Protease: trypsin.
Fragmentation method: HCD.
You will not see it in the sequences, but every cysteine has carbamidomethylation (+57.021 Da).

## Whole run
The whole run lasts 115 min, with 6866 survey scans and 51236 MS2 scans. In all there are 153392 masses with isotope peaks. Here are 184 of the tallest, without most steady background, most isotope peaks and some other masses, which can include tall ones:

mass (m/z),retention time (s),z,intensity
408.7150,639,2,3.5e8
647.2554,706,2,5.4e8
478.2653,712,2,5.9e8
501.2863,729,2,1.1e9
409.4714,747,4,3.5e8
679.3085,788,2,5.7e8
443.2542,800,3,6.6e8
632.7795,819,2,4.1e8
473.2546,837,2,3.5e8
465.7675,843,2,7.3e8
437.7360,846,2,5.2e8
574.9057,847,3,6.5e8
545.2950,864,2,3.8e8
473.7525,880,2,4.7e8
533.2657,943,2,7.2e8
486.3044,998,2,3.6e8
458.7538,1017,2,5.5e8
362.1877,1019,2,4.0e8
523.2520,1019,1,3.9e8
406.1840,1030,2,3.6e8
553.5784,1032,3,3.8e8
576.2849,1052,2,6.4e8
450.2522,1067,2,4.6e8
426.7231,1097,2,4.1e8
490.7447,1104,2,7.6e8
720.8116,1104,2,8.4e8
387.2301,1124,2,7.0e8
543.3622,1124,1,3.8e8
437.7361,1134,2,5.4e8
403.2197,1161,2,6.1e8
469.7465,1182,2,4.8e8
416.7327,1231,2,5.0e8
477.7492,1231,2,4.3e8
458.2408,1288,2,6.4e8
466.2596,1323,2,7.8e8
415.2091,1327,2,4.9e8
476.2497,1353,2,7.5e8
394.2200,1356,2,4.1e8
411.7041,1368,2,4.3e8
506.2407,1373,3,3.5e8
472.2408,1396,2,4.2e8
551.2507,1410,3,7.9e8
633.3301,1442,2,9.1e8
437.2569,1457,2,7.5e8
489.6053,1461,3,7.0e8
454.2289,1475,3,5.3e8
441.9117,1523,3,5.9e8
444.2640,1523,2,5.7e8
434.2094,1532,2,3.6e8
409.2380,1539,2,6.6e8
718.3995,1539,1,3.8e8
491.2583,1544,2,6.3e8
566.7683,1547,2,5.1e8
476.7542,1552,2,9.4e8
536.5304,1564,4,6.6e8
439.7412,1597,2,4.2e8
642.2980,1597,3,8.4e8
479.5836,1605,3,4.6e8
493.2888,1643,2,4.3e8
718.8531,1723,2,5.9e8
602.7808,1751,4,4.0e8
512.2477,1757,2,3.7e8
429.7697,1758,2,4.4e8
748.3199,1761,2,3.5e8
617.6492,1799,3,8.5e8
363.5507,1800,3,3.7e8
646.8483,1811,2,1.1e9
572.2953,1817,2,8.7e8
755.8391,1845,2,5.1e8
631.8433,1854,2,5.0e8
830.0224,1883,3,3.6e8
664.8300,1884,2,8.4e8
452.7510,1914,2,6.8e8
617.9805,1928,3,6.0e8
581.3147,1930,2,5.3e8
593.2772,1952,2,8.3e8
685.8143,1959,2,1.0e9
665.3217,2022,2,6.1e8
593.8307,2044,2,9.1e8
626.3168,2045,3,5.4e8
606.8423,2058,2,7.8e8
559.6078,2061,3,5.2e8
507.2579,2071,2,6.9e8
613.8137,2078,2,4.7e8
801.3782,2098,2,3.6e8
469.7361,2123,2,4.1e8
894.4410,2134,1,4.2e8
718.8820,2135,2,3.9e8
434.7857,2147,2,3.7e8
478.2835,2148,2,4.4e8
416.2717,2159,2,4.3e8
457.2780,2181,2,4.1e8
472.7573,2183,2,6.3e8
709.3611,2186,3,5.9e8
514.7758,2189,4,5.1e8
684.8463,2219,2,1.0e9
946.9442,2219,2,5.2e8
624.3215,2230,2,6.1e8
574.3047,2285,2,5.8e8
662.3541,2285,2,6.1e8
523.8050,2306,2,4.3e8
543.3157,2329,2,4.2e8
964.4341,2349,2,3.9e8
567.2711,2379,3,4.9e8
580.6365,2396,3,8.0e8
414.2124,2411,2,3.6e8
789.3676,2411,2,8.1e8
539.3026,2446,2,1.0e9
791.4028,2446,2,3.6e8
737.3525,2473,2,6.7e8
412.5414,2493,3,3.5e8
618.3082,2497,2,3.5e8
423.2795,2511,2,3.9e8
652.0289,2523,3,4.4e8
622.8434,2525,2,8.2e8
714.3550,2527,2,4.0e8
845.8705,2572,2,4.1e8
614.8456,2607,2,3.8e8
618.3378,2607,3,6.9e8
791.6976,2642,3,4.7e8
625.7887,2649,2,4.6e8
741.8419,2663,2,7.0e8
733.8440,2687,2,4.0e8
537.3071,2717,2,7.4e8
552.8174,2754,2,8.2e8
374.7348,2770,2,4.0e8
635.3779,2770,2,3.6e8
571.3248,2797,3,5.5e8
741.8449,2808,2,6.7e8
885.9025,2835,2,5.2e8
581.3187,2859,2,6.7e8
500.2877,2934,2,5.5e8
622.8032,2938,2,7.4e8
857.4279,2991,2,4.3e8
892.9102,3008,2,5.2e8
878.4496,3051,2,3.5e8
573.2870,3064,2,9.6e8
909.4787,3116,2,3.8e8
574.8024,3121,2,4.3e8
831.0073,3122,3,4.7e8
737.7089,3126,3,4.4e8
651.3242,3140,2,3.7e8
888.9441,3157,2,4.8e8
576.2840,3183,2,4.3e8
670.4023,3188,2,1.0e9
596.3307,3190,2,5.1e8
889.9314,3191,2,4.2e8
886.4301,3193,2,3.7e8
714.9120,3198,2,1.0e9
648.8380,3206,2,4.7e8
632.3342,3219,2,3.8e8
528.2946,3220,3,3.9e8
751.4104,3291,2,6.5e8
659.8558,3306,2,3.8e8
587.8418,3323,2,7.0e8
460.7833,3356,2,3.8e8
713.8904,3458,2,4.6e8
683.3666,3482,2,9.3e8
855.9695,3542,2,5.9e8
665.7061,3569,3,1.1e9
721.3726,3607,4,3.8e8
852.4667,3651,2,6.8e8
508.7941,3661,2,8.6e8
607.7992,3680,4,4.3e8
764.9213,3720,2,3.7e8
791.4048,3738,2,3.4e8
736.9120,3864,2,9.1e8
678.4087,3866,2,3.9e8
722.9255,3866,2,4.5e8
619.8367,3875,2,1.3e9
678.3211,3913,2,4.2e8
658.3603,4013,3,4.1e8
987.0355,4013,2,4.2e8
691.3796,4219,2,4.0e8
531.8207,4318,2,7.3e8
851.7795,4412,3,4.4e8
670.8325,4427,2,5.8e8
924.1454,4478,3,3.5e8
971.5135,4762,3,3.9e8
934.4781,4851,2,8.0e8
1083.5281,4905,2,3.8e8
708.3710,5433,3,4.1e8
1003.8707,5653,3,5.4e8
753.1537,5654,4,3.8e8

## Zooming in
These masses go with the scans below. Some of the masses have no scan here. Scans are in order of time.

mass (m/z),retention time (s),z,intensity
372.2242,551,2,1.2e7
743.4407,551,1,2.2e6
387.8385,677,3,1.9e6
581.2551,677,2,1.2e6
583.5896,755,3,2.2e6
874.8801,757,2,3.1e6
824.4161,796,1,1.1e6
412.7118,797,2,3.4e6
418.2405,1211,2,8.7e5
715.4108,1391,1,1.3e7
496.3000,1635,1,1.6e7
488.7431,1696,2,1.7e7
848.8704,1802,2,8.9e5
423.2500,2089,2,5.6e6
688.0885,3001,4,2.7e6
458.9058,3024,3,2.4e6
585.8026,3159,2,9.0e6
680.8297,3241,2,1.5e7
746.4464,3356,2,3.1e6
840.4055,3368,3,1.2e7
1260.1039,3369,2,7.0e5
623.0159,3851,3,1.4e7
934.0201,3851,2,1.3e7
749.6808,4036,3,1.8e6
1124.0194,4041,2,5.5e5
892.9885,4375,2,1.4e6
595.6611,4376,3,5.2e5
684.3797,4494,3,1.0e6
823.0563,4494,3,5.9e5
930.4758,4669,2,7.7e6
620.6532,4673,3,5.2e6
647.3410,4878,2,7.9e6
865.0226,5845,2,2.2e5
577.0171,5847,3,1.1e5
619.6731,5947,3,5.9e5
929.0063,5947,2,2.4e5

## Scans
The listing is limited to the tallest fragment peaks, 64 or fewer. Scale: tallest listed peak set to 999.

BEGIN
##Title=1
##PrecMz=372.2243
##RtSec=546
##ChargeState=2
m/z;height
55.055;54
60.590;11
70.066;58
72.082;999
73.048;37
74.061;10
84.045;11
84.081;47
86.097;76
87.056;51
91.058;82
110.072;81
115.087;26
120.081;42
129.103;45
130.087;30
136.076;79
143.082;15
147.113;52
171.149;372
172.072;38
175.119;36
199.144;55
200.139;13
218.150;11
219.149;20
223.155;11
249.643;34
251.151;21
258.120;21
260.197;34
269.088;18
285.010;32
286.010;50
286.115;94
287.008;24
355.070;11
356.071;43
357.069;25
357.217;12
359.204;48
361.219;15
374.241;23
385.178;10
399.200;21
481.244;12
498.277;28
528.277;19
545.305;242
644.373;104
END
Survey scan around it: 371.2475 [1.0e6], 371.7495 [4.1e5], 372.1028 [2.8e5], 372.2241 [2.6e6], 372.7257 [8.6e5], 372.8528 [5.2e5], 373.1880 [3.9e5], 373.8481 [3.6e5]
Call: VVGNNLK
Probability correct: 99%
Matched peaks: y1 (147.11), y2 (260.20), y3 (374.24), y5 (545.31), y6 (644.37), b2 (199.14), y1-H2O (129.10), y1-NH3 (130.09), y3-NH3 (357.22), y5-NH3 (528.28), a2 (171.15), internal-GN (172.07), internal-GNN (286.12), internal-GNNL (399.20), imm V (72.08), imm K-NH3 (84.08), imm L/I (86.10), imm N (87.06)

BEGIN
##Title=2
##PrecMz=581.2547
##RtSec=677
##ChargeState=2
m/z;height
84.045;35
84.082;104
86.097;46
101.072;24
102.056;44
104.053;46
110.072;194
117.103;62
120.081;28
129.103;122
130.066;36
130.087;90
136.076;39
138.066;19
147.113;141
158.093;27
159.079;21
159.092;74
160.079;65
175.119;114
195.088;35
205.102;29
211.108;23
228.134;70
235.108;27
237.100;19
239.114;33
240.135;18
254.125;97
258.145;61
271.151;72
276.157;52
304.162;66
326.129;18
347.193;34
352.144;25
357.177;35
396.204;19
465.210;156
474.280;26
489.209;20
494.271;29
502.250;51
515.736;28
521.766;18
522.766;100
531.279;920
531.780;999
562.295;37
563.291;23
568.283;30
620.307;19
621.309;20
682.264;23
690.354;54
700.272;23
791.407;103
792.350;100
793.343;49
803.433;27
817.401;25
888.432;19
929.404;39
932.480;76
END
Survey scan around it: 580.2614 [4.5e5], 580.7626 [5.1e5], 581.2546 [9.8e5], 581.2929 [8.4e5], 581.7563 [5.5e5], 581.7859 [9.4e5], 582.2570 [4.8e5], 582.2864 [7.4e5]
Call: MTHGDGTWEK
Probability correct: 99%
Matched peaks: y1 (147.11), y2 (276.16), y4 (563.29), y5 (620.31), y7 (792.35), y8 (929.40), y8(2+) (465.21), y9(2+) (515.74), b7 (700.27), y1-H2O (129.10), y1-NH3 (130.09), y2-H2O (258.15), b3-H2O (352.14), b7-H2O (682.26), a2 (205.10), imm E-H2O (84.05), imm K-NH3 (84.08), imm E (102.06), imm M (104.05), imm H (110.07), imm W (159.09)
Likely interfering peptide: VQEIQTQSAR, 2+, precursor 580.31. Ions: y1 (175.12), b2 (228.13), b3 (357.18), y5 (562.30), y6 (690.35), y7 (803.43), y8 (932.48)

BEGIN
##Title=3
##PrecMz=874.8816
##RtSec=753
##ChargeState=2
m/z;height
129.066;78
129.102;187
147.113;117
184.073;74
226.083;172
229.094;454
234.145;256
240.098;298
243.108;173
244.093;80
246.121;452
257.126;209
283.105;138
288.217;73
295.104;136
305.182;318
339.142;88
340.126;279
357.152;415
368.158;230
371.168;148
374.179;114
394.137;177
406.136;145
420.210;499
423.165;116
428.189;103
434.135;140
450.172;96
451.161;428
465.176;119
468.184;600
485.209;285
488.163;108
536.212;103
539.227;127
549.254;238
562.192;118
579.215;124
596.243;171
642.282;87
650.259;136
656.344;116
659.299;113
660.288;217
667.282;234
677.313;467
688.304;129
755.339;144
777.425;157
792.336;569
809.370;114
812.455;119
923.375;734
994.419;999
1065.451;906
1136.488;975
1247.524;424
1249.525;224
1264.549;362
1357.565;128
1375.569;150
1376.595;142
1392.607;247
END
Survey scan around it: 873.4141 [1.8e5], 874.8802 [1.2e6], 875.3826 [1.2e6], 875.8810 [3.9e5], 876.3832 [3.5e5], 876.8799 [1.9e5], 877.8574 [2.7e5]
Call: GGNQQQAAAMDQEDASK
Probability correct: 99%
Matched peaks: y1 (147.11), y2 (234.15), y3 (305.18), y4 (420.21), y5 (549.25), y6 (677.31), y7 (792.34), y8 (923.38), y9 (994.42), y10 (1065.45), y11 (1136.49), y12 (1264.55), y13 (1392.61), b3 (229.09), b4 (357.15), b5 (485.21), b8 (755.34), y1-H2O (129.10), y6-H2O (659.30), y6-NH3 (660.29), y12-NH3 (1247.52), y13-NH3 (1375.57), b4-H2O (339.14), b4-NH3 (340.13), b5-NH3 (468.18), b6-NH3 (596.24), b7-NH3 (667.28), internal-NQ (243.11), internal-DQ (244.09), internal-QQ (257.13), internal-NQQ (371.17), internal-GNQQ (428.19), internal-DQED (488.16)

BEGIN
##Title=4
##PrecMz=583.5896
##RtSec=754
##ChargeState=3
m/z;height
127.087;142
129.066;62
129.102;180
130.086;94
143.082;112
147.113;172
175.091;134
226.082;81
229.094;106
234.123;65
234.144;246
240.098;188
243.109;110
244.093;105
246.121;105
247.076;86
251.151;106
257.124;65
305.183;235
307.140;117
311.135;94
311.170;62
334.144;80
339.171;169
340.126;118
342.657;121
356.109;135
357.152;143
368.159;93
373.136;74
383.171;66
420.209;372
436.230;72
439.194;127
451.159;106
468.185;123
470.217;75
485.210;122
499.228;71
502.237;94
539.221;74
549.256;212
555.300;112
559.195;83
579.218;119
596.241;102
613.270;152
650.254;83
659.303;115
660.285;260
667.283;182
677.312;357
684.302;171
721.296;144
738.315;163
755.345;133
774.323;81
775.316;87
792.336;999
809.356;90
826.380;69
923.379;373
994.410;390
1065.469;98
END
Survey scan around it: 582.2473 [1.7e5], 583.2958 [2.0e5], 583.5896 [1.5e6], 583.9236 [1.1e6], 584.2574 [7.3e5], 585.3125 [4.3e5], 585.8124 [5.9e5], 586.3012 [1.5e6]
The same neutral mass as scan 3, in a different charge state and at about the same time. Recurring here: that scan's y2, y3, y4, y5, y6, y7, y8 and y9.
Call: GGNQQQAAAMDQEDASK
Probability correct: 99%
Matched peaks: y1 (147.11), y2 (234.14), y3 (305.18), y4 (420.21), y5 (549.26), y6 (677.31), y7 (792.34), y8 (923.38), y9 (994.41), b3 (229.09), b4 (357.15), b5 (485.21), b6 (613.27), b7 (684.30), b8 (755.35), b9 (826.38), y1-H2O (129.10), y1-NH3 (130.09), y6-H2O (659.30), y6-NH3 (660.29), y7-H2O (774.32), y7-NH3 (775.32), b4-NH3 (340.13), b5-NH3 (468.19), b6-NH3 (596.24), b7-NH3 (667.28), b8-NH3 (738.32), b9-NH3 (809.36), internal-AA (143.08), internal-NQ (243.11), internal-DQ (244.09), internal-MD (247.08), internal-QQ (257.12), internal-DQE (373.14), internal-NQQQ (499.23)

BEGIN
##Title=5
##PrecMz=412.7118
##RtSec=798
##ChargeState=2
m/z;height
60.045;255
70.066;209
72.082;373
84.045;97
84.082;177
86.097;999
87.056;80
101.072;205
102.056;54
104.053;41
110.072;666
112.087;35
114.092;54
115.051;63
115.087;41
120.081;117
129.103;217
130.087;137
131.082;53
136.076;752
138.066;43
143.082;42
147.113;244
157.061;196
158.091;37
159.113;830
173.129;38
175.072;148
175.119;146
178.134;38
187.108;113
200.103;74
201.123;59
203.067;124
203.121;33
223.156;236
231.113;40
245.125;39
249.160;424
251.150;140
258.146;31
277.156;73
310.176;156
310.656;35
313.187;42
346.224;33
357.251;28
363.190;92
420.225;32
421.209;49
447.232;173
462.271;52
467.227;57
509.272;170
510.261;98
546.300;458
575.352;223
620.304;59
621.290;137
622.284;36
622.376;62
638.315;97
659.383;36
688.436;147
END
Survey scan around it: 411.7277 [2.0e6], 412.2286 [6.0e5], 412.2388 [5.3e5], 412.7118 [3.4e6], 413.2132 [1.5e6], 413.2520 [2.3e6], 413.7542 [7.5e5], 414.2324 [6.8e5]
Call: SVQFSEK
Probability correct: 95%
Matched peaks: y1 (147.11), y3 (363.19), y4 (510.26), y5 (638.32), b2 (187.11), y1-H2O (129.10), y1-NH3 (130.09), y2-H2O (258.15), y5-H2O (620.30), y5-NH3 (621.29), y5-H2O(2+) (310.66), a1 (60.05), a2 (159.11), imm V (72.08), imm E-H2O (84.05), imm K-NH3 (84.08), imm Q (101.07), imm E (102.06), imm F (120.08)

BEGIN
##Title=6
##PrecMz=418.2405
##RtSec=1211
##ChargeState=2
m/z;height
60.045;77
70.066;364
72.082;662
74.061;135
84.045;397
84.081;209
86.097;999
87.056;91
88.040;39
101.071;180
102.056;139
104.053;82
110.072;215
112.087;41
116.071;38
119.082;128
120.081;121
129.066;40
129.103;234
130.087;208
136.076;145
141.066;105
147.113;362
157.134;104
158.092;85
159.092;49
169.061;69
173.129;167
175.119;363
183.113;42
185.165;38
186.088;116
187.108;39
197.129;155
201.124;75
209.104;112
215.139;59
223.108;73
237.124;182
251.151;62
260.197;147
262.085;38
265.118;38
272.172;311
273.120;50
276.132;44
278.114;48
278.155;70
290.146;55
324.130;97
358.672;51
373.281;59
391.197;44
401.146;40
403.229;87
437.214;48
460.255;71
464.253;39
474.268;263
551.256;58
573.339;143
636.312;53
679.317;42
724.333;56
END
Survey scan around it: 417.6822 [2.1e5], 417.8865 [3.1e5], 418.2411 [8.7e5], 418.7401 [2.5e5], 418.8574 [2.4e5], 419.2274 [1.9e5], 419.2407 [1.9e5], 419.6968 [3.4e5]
Call: ANNYILK
Probability correct: 90%
Matched peaks: y1 (147.11), y2 (260.20), y3 (373.28), b2 (186.09), y1-H2O (129.10), y1-NH3 (130.09), b2-NH3 (169.06), a2 (158.09), internal-NYI (391.20), imm K-NH3 (84.08), imm L/I (86.10), imm N (87.06), imm Y (136.08)

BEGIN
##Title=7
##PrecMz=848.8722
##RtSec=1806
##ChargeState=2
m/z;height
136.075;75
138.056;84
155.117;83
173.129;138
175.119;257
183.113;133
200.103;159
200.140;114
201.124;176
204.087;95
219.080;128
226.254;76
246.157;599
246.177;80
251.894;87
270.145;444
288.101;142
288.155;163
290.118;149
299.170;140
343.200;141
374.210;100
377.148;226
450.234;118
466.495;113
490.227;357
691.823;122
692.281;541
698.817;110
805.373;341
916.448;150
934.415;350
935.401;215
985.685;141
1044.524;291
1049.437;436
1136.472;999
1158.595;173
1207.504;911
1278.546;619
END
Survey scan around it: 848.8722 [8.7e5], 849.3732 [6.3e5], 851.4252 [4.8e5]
Call: LSSMAASDEISDEDAR
Probability correct: 99%
Matched peaks: y1 (175.12), y2 (246.16), y6 (692.28), y7 (805.37), y8 (934.42), y9 (1049.44), y10 (1136.47), y12 (1278.55), b2 (201.12), b3 (288.16), b5 (490.23), b12 (1207.50), b2-H2O (183.11), b3-H2O (270.15), a2 (173.13), internal-SM (219.08), internal-SMA (290.12), internal-SSMA (377.15)

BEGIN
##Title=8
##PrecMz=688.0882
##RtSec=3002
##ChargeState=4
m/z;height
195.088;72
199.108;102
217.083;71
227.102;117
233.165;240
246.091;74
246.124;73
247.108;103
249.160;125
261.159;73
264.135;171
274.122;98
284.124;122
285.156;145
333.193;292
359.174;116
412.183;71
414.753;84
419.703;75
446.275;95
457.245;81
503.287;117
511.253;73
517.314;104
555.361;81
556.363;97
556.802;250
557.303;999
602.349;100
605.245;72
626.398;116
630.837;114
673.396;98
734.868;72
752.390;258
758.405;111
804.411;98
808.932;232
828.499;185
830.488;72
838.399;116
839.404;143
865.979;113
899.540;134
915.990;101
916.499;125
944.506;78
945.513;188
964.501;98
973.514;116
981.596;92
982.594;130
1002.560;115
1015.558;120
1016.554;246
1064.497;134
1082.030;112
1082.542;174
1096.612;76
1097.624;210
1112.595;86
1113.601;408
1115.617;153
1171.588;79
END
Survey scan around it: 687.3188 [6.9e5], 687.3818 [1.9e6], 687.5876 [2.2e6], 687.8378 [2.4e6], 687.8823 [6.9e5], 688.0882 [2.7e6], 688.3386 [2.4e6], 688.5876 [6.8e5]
Call: QFFAPDNAASCVPCPAWVTLALASR
Probability correct: 40%
Matched peaks: y3 (333.19), y4 (446.28), y5 (517.31)

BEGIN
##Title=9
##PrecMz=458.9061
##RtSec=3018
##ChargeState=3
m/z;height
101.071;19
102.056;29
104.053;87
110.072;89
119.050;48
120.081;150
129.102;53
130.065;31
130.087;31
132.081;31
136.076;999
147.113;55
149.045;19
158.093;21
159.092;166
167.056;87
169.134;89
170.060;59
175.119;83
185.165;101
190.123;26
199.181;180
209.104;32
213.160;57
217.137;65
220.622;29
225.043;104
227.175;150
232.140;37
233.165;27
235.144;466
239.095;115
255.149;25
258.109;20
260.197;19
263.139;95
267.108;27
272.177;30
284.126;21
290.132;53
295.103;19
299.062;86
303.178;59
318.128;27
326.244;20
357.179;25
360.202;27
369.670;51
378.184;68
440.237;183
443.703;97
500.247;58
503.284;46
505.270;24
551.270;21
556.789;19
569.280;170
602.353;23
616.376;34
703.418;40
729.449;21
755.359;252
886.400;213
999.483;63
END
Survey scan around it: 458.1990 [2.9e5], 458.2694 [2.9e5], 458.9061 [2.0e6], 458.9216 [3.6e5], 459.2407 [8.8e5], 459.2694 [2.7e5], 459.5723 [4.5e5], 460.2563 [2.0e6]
Call: YVILMWEHAGR
Probability correct: 99%
Matched peaks: y1 (175.12), y2 (232.14), y3 (303.18), y4 (440.24), y4(2+) (220.62), y5 (569.28), y6 (755.36), y6(2+) (378.18), y7 (886.40), y7(2+) (443.70), y8 (999.48), y8(2+) (500.25), y9(2+) (556.79), b2 (263.14), y1-NH3 (158.09), y5-H2O (551.27), y6-NH3(2+) (369.67), a2 (235.14), internal-VI-CO (185.17), internal-IL-CO (199.18), internal-HA (209.10), internal-VI (213.16), internal-IL (227.18), internal-EH (267.11), internal-MW-CO (290.13), internal-MW (318.13), internal-VIL (326.24), imm E (102.06), imm M (104.05), imm H (110.07), imm Y (136.08), imm W (159.09)

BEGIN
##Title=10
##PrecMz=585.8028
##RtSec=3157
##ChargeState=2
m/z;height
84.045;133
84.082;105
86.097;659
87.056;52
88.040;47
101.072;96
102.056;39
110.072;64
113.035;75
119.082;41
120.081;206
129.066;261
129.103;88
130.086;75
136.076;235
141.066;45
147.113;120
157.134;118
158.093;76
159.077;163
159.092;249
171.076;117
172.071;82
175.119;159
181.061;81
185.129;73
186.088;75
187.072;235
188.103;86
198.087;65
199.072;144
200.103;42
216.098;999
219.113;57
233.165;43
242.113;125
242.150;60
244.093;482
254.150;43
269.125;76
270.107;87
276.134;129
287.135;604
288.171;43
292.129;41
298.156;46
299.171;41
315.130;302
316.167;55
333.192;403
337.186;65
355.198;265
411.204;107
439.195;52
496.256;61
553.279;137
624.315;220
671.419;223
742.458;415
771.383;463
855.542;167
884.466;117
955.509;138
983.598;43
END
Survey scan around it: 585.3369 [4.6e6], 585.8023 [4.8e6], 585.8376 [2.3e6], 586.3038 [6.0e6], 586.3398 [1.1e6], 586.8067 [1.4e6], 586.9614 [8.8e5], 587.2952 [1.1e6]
Call: TNAIFAGYWK
Probability correct: 99%
Matched peaks: y1 (147.11), y2 (333.19), y3 (496.26), y4 (553.28), y5 (624.32), y6 (771.38), y7 (884.47), y8 (955.51), b2 (216.10), b3 (287.14), y1-H2O (129.10), y1-NH3 (130.09), y2-NH3 (316.17), b2-H2O (198.09), b2-NH3 (199.07), b3-H2O (269.13), b3-NH3 (270.11), a2 (188.10), internal-AG-CO (101.07), internal-AG (129.07), internal-AI-CO (157.13), internal-NA-CO (158.09), internal-AI (185.13), internal-NA (186.09), internal-FA (219.11), internal-FAG (276.13), internal-AGY (292.13), internal-NAI (299.17), internal-FAGY (439.20), imm K-NH3 (84.08), imm L/I (86.10), imm N (87.06), imm F (120.08), imm Y (136.08), imm W (159.09)

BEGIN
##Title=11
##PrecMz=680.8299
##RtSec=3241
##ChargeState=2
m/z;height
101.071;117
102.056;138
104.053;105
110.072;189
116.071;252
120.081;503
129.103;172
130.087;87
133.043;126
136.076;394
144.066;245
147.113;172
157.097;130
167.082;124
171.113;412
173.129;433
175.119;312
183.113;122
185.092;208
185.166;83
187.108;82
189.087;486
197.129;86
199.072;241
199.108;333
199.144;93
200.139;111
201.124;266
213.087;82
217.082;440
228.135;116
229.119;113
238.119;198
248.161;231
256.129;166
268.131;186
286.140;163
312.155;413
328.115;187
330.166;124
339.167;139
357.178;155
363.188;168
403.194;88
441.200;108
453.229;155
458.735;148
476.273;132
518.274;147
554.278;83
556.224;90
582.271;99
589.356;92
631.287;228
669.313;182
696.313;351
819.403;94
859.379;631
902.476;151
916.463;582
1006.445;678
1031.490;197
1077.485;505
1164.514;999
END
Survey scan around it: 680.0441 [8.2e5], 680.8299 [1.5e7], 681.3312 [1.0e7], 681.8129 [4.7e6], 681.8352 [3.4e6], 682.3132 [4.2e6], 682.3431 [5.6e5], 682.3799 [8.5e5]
Call: DTLDPDDLLDTK
Probability correct: 99%
Matched peaks: y1 (147.11), y2 (248.16), y3 (363.19), y4 (476.27), y5 (589.36), y7 (819.40), y8 (916.46), y8(2+) (458.74), y9 (1031.49), b2 (217.08), b3 (330.17), y1-H2O (129.10), y1-NH3 (130.09), b2-H2O (199.07), b3-H2O (312.16), a2 (189.09), internal-DPD (328.12), internal-LDPD (441.20), internal-PDDLL (554.28), internal-PDDLLD (669.31)
Likely interfering peptide: TPSAFYNEFMR, 2+, precursor 681.81. Ions: y1 (175.12), b2 (199.11), b3 (286.14), b4 (357.18), y3 (453.23), y4 (582.27), y5 (696.31), y6 (859.38), y7 (1006.45), y8 (1077.49), y9 (1164.51)

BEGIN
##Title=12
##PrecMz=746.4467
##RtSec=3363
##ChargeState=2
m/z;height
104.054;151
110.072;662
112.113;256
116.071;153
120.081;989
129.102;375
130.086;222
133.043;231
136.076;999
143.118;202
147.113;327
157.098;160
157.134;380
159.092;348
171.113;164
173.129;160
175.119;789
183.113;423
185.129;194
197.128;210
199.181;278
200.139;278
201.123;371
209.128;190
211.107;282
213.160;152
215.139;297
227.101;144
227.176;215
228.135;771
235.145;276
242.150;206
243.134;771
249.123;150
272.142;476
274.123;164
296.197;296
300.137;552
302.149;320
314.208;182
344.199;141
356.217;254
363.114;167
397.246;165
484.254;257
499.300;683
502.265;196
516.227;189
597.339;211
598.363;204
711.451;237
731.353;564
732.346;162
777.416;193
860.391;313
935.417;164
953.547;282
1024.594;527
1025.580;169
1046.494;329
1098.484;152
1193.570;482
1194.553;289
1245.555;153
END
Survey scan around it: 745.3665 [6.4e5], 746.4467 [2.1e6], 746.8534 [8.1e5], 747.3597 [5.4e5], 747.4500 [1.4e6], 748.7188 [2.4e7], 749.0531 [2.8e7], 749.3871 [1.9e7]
Call: not identified
Part of the spectrum fits: LELIANQIVPQVR, 2+, precursor 746.95. Ions: y1 (175.12), b2 (243.13), b3 (356.22), y4 (499.30), y5 (598.36), y6 (711.45), y8 (953.55), y9 (1024.59)

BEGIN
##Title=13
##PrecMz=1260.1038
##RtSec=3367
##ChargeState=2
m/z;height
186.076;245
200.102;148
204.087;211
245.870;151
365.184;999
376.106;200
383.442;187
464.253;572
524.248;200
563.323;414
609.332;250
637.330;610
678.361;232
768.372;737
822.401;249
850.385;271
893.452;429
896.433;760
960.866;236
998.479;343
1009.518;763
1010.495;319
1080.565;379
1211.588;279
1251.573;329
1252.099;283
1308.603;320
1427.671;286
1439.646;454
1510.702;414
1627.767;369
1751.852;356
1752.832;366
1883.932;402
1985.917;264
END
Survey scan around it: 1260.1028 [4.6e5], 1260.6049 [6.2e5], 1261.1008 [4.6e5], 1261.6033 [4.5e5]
Call: LISGEHMGALAMSEAQAGSDVVSMK
Probability correct: 99%
Matched peaks: y3 (365.18), y4 (464.25), y5 (563.32), y6 (678.36), y8 (822.40), y9 (893.45), y13 (1308.60), y14 (1439.65), y15 (1510.70), y18 (1751.85), b6 (637.33), b7 (768.37), b9 (896.43), b10 (1009.52), b11 (1080.57), b12 (1211.59), b14 (1427.67), precursor-NH3(2+) (1251.57), internal-AQ (200.10)

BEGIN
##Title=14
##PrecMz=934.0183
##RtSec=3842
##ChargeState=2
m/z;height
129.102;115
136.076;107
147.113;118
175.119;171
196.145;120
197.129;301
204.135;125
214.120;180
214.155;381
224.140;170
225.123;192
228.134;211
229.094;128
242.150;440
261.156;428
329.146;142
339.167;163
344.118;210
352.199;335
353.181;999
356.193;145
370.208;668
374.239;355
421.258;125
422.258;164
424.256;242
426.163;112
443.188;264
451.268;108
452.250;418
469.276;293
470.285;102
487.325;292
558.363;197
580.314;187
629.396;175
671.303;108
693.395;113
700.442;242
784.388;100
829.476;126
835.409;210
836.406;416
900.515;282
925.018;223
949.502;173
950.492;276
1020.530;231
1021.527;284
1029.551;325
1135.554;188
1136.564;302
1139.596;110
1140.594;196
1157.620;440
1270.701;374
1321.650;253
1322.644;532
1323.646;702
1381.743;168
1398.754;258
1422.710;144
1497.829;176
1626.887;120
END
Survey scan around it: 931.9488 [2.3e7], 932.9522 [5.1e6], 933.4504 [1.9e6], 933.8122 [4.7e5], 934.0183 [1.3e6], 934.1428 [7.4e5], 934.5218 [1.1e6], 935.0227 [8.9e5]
Call: QLQVQIQEAEAAALLGGK
Probability correct: 99%
Matched peaks: y1 (147.11), y2 (204.14), y3 (261.16), y4 (374.24), y5 (487.33), y6 (558.36), y7 (629.40), y8 (700.44), y9 (829.48), y10 (900.52), y11 (1029.55), y12 (1157.62), y13 (1270.70), y14 (1398.75), y15 (1497.83), b2 (242.15), b3 (370.21), b4 (469.28), y1-H2O (129.10), y12-H2O (1139.60), y12-NH3 (1140.59), y14-NH3 (1381.74), b2-H2O (224.14), b2-NH3 (225.12), b3-H2O (352.20), b3-NH3 (353.18), b4-H2O (451.27), b4-NH3 (452.25), b5-NH3 (580.31), b6-NH3 (693.40), b8-H2O (949.50), b8-NH3 (950.49), b9-NH3 (1021.53), a2 (214.16), precursor-H2O(2+) (925.02), internal-AAA (214.12), internal-QV (228.13), internal-QEA (329.15), internal-QVQ (356.19)

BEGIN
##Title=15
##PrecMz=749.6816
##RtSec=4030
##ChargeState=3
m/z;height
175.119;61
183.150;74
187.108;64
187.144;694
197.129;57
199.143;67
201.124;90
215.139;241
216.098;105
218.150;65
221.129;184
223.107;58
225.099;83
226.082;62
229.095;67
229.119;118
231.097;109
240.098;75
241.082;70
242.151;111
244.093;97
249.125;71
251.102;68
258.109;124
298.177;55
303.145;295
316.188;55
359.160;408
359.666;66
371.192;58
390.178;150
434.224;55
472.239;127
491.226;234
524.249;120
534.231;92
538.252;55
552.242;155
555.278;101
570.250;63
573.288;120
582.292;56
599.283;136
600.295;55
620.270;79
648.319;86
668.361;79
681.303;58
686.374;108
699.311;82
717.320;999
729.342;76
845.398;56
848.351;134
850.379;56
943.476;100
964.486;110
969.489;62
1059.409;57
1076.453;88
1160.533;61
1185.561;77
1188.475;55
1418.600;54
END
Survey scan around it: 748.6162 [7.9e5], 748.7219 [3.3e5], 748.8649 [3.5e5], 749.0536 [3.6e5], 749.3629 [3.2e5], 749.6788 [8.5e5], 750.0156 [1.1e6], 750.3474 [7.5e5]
Call: TITEQIQEVENNMPETSHF
Probability correct: 99%
Matched peaks: y2 (303.15), y3 (390.18), y4 (491.23), y5 (620.27), y6 (717.32), y6(2+) (359.16), y9 (1076.45), b2 (215.14), b3 (316.19), b5 (573.29), b6 (686.37), b8 (943.48), y6-H2O (699.31), y9-NH3 (1059.41), y10-NH3 (1188.48), b2-H2O (197.13), b3-H2O (298.18), b5-H2O (555.28), b6-H2O (668.36), a2 (187.14), internal-EV-CO (201.12), internal-EN-CO (216.10), internal-SH (225.10), internal-EN-H2O (226.08), internal-NN (229.10), internal-EV (229.12), internal-TE (231.10), internal-EQ-H2O (240.10), internal-QI (242.15), internal-EN (244.09), internal-EQ (258.11), internal-EQI (371.19), internal-ITEQ (472.24), internal-PETSH (552.24)

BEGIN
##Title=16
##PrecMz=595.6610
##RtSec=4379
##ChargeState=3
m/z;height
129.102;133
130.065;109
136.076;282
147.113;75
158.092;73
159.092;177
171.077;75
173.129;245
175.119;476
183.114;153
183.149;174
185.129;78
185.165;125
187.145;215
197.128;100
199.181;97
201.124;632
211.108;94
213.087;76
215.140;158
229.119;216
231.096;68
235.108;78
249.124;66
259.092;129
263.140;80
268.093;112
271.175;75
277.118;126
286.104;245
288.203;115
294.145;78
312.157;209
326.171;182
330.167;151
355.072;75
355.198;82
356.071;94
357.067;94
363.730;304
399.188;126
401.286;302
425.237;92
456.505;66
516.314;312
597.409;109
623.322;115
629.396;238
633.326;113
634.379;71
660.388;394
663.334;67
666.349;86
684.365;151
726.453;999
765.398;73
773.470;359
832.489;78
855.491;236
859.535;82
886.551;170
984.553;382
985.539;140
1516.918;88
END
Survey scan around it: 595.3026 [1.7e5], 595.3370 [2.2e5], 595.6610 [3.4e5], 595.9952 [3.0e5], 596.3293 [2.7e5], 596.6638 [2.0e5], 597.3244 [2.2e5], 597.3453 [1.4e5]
Call: EVTLSATVEEPLDLLR
Probability correct: 99%
Matched peaks: y1 (175.12), y2 (288.20), y3 (401.29), y4 (516.31), y5 (629.40), y6 (726.45), y6(2+) (363.73), y7 (855.49), y8 (984.55), b2 (229.12), b3 (330.17), y1-NH3 (158.09), y2-NH3 (271.18), b2-H2O (211.11), b3-H2O (312.16), b4-H2O (425.24), b7-H2O (684.37), a2 (201.12), internal-TL-CO (187.15), internal-TL-H2O (197.13), internal-TL (215.14), internal-EE-CO (231.10), internal-EE (259.09), internal-PLD (326.17)

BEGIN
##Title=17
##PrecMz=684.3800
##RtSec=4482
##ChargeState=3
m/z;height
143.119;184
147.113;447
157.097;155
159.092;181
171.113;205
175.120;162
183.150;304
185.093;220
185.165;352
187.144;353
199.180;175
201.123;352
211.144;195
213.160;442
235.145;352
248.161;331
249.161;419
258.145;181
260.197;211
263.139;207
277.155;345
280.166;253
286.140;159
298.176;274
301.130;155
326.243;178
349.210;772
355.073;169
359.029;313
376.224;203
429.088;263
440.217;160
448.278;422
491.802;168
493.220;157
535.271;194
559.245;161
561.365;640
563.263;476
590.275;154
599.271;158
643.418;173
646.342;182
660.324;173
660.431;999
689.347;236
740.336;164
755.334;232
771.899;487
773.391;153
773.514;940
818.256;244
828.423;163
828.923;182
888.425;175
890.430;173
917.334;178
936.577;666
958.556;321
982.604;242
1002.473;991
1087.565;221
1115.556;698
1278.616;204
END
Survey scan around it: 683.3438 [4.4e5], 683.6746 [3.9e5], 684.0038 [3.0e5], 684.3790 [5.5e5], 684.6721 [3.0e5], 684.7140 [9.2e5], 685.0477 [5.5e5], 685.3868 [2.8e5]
Call: YVYHPLDNIYLVLVTTK
Probability correct: 99%
Matched peaks: y1 (147.11), y2 (248.16), y3 (349.21), y4 (448.28), y5 (561.37), y6 (660.43), y7 (773.51), y8 (936.58), b2 (263.14), b4 (563.26), b6 (773.39), b7 (888.43), b8 (1002.47), b9 (1115.56), b10 (1278.62), b8-NH3(2+) (493.22), a2 (235.15), a4 (535.27), a9 (1087.57), internal-PL-CO (183.15), internal-LV-CO (185.17), internal-VT (201.12), internal-PL (211.14), internal-LV (213.16), internal-IY-CO (249.16), internal-IY (277.16), internal-YH (301.13), internal-LVL (326.24), internal-YLV (376.22), internal-PLDN (440.22)

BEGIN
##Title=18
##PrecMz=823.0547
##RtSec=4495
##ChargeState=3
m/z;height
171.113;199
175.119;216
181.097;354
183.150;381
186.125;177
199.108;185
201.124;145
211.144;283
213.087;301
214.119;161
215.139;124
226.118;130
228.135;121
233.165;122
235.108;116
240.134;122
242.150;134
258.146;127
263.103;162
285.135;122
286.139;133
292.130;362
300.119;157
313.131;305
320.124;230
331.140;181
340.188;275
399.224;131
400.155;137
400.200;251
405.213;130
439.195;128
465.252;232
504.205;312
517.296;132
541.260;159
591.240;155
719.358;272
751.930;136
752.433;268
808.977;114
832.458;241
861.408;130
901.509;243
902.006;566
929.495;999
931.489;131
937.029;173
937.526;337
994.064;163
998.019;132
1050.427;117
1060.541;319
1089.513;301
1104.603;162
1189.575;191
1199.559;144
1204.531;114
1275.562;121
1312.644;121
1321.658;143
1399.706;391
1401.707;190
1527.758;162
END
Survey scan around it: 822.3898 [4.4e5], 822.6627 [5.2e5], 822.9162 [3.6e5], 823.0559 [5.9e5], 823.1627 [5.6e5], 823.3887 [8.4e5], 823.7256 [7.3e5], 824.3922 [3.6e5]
Call: GSWFSPDYQPLEMPLSDQIEK
Probability correct: 90%
Matched peaks: y4 (517.30), y6 (719.36), y8 (929.50), y8(2+) (465.25), y9 (1060.54), y10 (1189.58), y12 (1399.71), y13 (1527.76), b3 (331.14), y2-H2O (258.15), b3-H2O (313.13), b9-H2O (1050.43), internal-SPD (300.12), internal-PLE (340.19), internal-PDYQ (504.21), internal-PLSDQ (541.26)

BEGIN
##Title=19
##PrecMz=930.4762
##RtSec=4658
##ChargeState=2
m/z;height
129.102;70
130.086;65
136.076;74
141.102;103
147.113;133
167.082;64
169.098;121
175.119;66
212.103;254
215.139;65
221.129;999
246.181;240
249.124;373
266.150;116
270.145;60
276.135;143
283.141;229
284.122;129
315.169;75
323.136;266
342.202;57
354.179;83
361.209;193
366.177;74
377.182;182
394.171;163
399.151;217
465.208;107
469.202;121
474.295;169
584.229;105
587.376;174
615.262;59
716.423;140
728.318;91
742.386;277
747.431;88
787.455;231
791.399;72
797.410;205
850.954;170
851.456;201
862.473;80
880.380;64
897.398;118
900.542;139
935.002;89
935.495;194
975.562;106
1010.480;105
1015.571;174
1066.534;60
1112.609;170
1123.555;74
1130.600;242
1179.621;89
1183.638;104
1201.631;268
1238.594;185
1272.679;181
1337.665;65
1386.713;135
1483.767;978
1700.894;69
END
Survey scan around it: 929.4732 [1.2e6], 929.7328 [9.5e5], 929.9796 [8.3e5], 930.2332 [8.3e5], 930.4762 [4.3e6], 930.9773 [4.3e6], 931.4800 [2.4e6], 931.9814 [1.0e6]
Call: TFQPNAADDLAELLDVK
Probability correct: 99%
Matched peaks: y1 (147.11), y2 (246.18), y3 (361.21), y4 (474.30), y5 (587.38), y6 (716.42), y7 (787.46), y8 (900.54), y9 (1015.57), y10 (1130.60), y11 (1201.63), y12 (1272.68), y13 (1386.71), y14 (1483.77), y14(2+) (742.39), b2 (249.12), b3 (377.18), y1-H2O (129.10), y1-NH3 (130.09), y15-H2O(2+) (797.41), a2 (221.13), internal-PN (212.10), internal-FQ (276.14), internal-PNA (283.14), internal-LLD (342.20), internal-PNAA (354.18), internal-PNAAD (469.20), internal-PNAADD (584.23)

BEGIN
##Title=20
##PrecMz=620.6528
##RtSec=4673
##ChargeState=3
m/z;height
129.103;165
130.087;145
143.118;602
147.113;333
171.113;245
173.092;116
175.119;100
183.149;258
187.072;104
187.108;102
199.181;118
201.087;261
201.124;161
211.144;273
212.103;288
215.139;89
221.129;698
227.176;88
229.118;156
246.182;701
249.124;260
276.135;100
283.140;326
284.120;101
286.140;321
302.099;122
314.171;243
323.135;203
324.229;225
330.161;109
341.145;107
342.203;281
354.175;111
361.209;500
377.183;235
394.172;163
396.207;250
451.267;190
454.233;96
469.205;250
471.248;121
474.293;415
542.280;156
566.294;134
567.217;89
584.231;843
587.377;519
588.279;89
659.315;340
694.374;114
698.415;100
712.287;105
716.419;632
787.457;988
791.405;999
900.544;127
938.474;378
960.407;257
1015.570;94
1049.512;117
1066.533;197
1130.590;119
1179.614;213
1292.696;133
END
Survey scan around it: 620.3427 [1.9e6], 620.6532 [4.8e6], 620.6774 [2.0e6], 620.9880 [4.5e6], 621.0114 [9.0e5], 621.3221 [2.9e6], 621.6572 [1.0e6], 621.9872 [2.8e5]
The same neutral mass as scan 19, at another charge and at about the same time. Recurring here: scan 19's y3, y4, y5, y6, y7, y8, y9 and y10.
Call: TFQPNAADDLAELLDVK
Probability correct: 99%
Matched peaks: y1 (147.11), y2 (246.18), y3 (361.21), y4 (474.29), y5 (587.38), y6 (716.42), y7 (787.46), y8 (900.54), y9 (1015.57), y10 (1130.59), b2 (249.12), b3 (377.18), b5 (588.28), b6 (659.32), b9 (960.41), y1-H2O (129.10), y1-NH3 (130.09), y6-H2O (698.42), a2 (221.13), internal-PNA (283.14), internal-ADD (302.10), internal-LAE (314.17), internal-LLD (342.20), internal-PNAA (354.18), internal-PNAAD (469.21), internal-ELLD (471.25), internal-PNAADD (584.23)

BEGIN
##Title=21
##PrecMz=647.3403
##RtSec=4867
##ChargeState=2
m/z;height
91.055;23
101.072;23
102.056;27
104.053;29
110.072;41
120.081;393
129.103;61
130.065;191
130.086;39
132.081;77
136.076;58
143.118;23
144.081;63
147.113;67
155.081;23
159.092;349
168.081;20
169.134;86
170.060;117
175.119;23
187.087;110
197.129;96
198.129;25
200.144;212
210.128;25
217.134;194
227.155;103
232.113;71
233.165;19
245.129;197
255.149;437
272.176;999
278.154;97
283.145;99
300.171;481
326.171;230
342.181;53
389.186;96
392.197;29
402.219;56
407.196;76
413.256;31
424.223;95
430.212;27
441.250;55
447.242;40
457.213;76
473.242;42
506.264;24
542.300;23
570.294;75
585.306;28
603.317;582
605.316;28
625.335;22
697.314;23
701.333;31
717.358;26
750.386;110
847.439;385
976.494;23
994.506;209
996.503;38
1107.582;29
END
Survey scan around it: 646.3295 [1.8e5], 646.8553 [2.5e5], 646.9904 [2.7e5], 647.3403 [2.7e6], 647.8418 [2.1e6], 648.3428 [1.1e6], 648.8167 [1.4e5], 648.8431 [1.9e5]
Call: WLFPFPVEMK
Probability correct: 99%
Matched peaks: y1 (147.11), y2 (278.15), y3 (407.20), y4 (506.26), y5 (603.32), y6 (750.39), y7 (847.44), y7(2+) (424.22), y8 (994.51), y9 (1107.58), b2 (300.17), b3 (447.24), y1-H2O (129.10), y1-NH3 (130.09), y3-H2O (389.19), y5-H2O (585.31), y8-H2O (976.49), a2 (272.18), internal-PV-CO (169.13), internal-PV (197.13), internal-FP-CO (217.13), internal-FP (245.13), internal-PVE (326.17), internal-PFP (342.18), internal-FPF (392.20), internal-PFPV (441.25), internal-PVEM (457.21), internal-FPVE (473.24), internal-PFPVE (570.29), internal-PFPVEM (701.33), imm E (102.06), imm M (104.05), imm F (120.08), imm W (159.09)

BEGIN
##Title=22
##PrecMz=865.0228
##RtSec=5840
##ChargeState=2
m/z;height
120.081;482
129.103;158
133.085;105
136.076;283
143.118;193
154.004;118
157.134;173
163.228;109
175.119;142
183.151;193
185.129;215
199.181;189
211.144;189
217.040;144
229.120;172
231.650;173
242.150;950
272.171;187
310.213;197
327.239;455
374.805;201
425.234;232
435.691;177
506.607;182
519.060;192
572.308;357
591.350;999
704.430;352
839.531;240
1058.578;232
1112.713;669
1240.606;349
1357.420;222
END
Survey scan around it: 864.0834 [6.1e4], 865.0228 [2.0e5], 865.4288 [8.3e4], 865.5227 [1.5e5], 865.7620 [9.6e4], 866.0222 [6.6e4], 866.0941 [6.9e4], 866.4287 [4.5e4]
Call: LAGLFDPLVVLPFISK
Probability correct: 90%
Matched peaks: y5 (591.35), y6 (704.43), y10 (1112.71), b2 (185.13), b3 (242.15), y1-H2O (129.10), a2 (157.13), internal-PL-CO (183.15), internal-PL (211.14), internal-PLV (310.21), imm F (120.08)

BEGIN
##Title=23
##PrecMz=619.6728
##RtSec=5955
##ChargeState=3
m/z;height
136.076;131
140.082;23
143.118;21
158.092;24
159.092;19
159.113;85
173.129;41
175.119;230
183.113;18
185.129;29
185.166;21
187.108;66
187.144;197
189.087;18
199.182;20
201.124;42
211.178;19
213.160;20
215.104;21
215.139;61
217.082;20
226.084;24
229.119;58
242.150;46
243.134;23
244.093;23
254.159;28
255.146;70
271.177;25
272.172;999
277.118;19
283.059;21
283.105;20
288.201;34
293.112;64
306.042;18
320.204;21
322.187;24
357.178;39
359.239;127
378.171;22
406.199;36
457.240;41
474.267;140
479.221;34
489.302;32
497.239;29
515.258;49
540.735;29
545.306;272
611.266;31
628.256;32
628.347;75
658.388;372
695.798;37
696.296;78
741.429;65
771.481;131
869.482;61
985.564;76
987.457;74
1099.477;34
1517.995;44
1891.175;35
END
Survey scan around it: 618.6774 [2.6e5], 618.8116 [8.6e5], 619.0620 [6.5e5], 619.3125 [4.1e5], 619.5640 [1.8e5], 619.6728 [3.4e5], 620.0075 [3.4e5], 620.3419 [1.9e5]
Call: VDQSESILDVLLADALR
Probability correct: 99%
Matched peaks: y1 (175.12), y2 (288.20), y3 (359.24), y4 (474.27), y5 (545.31), y6 (658.39), y7 (771.48), y9 (985.56), b2 (215.10), b9 (987.46), y1-NH3 (158.09), y2-NH3 (271.18), y4-NH3 (457.24), b6-H2O (628.26), a2 (187.11)

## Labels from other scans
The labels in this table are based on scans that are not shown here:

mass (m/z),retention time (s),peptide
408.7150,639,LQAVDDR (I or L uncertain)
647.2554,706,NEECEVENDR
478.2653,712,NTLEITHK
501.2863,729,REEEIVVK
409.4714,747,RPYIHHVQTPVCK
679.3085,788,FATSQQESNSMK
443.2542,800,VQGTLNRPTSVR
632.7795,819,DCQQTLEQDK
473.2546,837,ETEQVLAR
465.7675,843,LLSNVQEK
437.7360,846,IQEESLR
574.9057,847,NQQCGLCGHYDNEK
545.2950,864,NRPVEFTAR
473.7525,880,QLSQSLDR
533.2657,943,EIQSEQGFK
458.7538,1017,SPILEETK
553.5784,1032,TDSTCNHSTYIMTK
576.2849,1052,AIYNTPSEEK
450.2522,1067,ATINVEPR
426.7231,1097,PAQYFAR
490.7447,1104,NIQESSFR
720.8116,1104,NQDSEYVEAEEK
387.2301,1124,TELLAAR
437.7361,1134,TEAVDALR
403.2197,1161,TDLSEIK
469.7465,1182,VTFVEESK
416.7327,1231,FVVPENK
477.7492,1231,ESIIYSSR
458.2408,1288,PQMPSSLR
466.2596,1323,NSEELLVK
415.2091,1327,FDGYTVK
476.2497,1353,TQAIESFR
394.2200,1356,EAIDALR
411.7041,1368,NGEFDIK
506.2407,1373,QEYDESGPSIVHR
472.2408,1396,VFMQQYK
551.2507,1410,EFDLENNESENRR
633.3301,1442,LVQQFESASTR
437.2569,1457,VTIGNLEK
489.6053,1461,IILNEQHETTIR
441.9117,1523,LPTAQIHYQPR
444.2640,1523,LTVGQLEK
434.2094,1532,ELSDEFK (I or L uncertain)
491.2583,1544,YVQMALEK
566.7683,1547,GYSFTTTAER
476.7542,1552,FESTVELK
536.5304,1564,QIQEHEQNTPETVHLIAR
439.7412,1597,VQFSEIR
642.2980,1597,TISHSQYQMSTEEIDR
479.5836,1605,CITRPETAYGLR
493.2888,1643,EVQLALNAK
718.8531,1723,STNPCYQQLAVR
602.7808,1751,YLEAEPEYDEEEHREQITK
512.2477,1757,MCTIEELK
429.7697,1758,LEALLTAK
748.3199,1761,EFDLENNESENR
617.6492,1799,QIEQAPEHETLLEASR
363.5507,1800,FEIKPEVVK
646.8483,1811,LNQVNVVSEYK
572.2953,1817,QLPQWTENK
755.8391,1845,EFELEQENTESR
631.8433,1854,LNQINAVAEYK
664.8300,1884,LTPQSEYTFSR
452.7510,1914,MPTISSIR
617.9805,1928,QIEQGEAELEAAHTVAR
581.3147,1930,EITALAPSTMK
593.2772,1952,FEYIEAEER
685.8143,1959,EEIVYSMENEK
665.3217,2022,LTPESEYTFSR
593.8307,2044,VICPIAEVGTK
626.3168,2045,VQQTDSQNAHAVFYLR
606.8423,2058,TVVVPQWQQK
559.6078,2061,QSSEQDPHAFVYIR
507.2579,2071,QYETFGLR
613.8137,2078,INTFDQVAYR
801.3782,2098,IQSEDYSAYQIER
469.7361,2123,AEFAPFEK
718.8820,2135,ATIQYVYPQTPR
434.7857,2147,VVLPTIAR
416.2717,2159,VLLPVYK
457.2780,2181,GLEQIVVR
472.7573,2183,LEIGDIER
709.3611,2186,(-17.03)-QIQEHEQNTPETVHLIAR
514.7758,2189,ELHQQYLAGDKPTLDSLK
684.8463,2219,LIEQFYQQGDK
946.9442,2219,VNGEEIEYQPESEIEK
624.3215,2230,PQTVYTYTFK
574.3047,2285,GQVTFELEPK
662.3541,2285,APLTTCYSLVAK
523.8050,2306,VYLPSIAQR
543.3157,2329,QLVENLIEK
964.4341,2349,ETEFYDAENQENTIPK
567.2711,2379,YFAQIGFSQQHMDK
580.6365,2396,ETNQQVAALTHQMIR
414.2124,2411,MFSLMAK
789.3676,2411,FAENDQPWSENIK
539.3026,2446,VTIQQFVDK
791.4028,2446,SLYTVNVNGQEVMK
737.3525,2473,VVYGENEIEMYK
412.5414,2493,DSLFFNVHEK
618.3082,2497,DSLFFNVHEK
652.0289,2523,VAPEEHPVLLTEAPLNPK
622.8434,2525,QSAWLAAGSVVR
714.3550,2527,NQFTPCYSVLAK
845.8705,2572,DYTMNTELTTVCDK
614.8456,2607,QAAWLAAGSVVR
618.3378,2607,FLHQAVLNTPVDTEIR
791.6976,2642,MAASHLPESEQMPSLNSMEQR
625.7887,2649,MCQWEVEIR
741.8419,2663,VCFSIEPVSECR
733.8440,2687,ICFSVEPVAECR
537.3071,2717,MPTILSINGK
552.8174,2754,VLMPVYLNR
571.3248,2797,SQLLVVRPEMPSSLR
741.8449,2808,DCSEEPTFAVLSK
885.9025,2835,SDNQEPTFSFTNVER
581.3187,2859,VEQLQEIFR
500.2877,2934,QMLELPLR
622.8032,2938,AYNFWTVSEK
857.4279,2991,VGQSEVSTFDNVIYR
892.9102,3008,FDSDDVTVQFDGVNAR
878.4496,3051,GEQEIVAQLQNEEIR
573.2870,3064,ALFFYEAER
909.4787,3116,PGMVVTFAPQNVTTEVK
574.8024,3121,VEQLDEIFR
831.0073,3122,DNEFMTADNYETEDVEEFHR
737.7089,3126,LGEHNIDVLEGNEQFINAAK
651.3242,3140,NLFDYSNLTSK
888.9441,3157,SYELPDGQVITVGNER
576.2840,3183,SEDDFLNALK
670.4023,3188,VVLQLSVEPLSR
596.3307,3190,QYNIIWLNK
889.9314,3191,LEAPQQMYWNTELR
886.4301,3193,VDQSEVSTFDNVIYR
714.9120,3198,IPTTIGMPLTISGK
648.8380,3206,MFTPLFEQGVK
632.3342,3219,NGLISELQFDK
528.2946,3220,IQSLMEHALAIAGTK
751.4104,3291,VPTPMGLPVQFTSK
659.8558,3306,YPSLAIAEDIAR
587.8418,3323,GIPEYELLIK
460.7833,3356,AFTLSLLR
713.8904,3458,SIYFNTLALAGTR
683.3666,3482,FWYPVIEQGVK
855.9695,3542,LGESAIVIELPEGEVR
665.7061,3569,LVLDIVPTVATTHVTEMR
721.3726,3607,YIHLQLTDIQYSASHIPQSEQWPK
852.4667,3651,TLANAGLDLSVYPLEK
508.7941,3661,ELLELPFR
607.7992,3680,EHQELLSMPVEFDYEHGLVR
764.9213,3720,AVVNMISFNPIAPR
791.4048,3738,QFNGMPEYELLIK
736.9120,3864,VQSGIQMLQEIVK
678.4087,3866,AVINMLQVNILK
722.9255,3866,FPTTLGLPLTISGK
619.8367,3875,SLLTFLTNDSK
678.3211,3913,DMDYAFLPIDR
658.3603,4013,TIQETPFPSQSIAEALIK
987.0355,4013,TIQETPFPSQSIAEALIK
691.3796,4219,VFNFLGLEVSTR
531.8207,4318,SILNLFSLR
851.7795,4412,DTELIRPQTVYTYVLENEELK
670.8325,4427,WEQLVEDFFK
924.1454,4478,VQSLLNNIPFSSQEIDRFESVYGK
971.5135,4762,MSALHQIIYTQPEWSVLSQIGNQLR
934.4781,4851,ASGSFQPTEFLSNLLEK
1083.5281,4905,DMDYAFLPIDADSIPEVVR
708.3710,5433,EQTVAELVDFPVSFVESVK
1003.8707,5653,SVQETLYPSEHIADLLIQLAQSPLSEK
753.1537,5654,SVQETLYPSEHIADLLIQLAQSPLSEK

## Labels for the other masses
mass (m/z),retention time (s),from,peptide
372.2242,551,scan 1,VVGNNLK
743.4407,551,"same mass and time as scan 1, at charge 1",VVGNNLK
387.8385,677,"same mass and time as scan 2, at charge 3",MTHGDGTWEK
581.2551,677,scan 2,MTHGDGTWEK
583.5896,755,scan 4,GGNQQQAAAMDQEDASK
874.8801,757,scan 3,GGNQQQAAAMDQEDASK
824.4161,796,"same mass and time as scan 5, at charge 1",SVQFSEK
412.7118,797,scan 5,SVQFSEK
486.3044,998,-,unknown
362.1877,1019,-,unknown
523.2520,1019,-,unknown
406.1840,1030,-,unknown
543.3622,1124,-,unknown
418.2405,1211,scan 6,ANNYILK
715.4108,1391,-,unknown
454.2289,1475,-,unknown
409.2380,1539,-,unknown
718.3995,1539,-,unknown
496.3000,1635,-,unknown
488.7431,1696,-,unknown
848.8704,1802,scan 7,LSSMAASDEISDEDAR
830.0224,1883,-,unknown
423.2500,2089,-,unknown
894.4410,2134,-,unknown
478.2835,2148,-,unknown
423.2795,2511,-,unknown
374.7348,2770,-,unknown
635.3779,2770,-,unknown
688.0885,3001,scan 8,QFFAPDNAASCVPCPAWVTLALASR (only a guess)
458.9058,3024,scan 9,YVILMWEHAGR
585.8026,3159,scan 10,TNAIFAGYWK
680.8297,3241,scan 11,DTLDPDDLLDTK
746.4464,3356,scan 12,unknown
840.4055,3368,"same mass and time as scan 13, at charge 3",LISGEHMGALAMSEAQAGSDVVSMK
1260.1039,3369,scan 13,LISGEHMGALAMSEAQAGSDVVSMK
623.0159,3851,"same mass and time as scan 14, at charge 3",QLQVQIQEAEAAALLGGK
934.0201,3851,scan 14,QLQVQIQEAEAAALLGGK
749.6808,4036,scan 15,TITEQIQEVENNMPETSHF
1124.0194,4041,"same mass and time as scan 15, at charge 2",TITEQIQEVENNMPETSHF
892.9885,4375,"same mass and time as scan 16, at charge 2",EVTLSATVEEPLDLLR
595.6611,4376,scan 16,EVTLSATVEEPLDLLR
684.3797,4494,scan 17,YVYHPLDNIYLVLVTTK
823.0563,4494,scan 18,GSWFSPDYQPLEMPLSDQIEK
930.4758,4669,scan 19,TFQPNAADDLAELLDVK
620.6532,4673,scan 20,TFQPNAADDLAELLDVK
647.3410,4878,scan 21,WLFPFPVEMK
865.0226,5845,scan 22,LAGLFDPLVVLPFISK
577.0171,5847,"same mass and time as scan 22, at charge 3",LAGLFDPLVVLPFISK
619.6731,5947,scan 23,VDQSESILDVLLADALR
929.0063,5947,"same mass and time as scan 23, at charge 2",VDQSESILDVLLADALR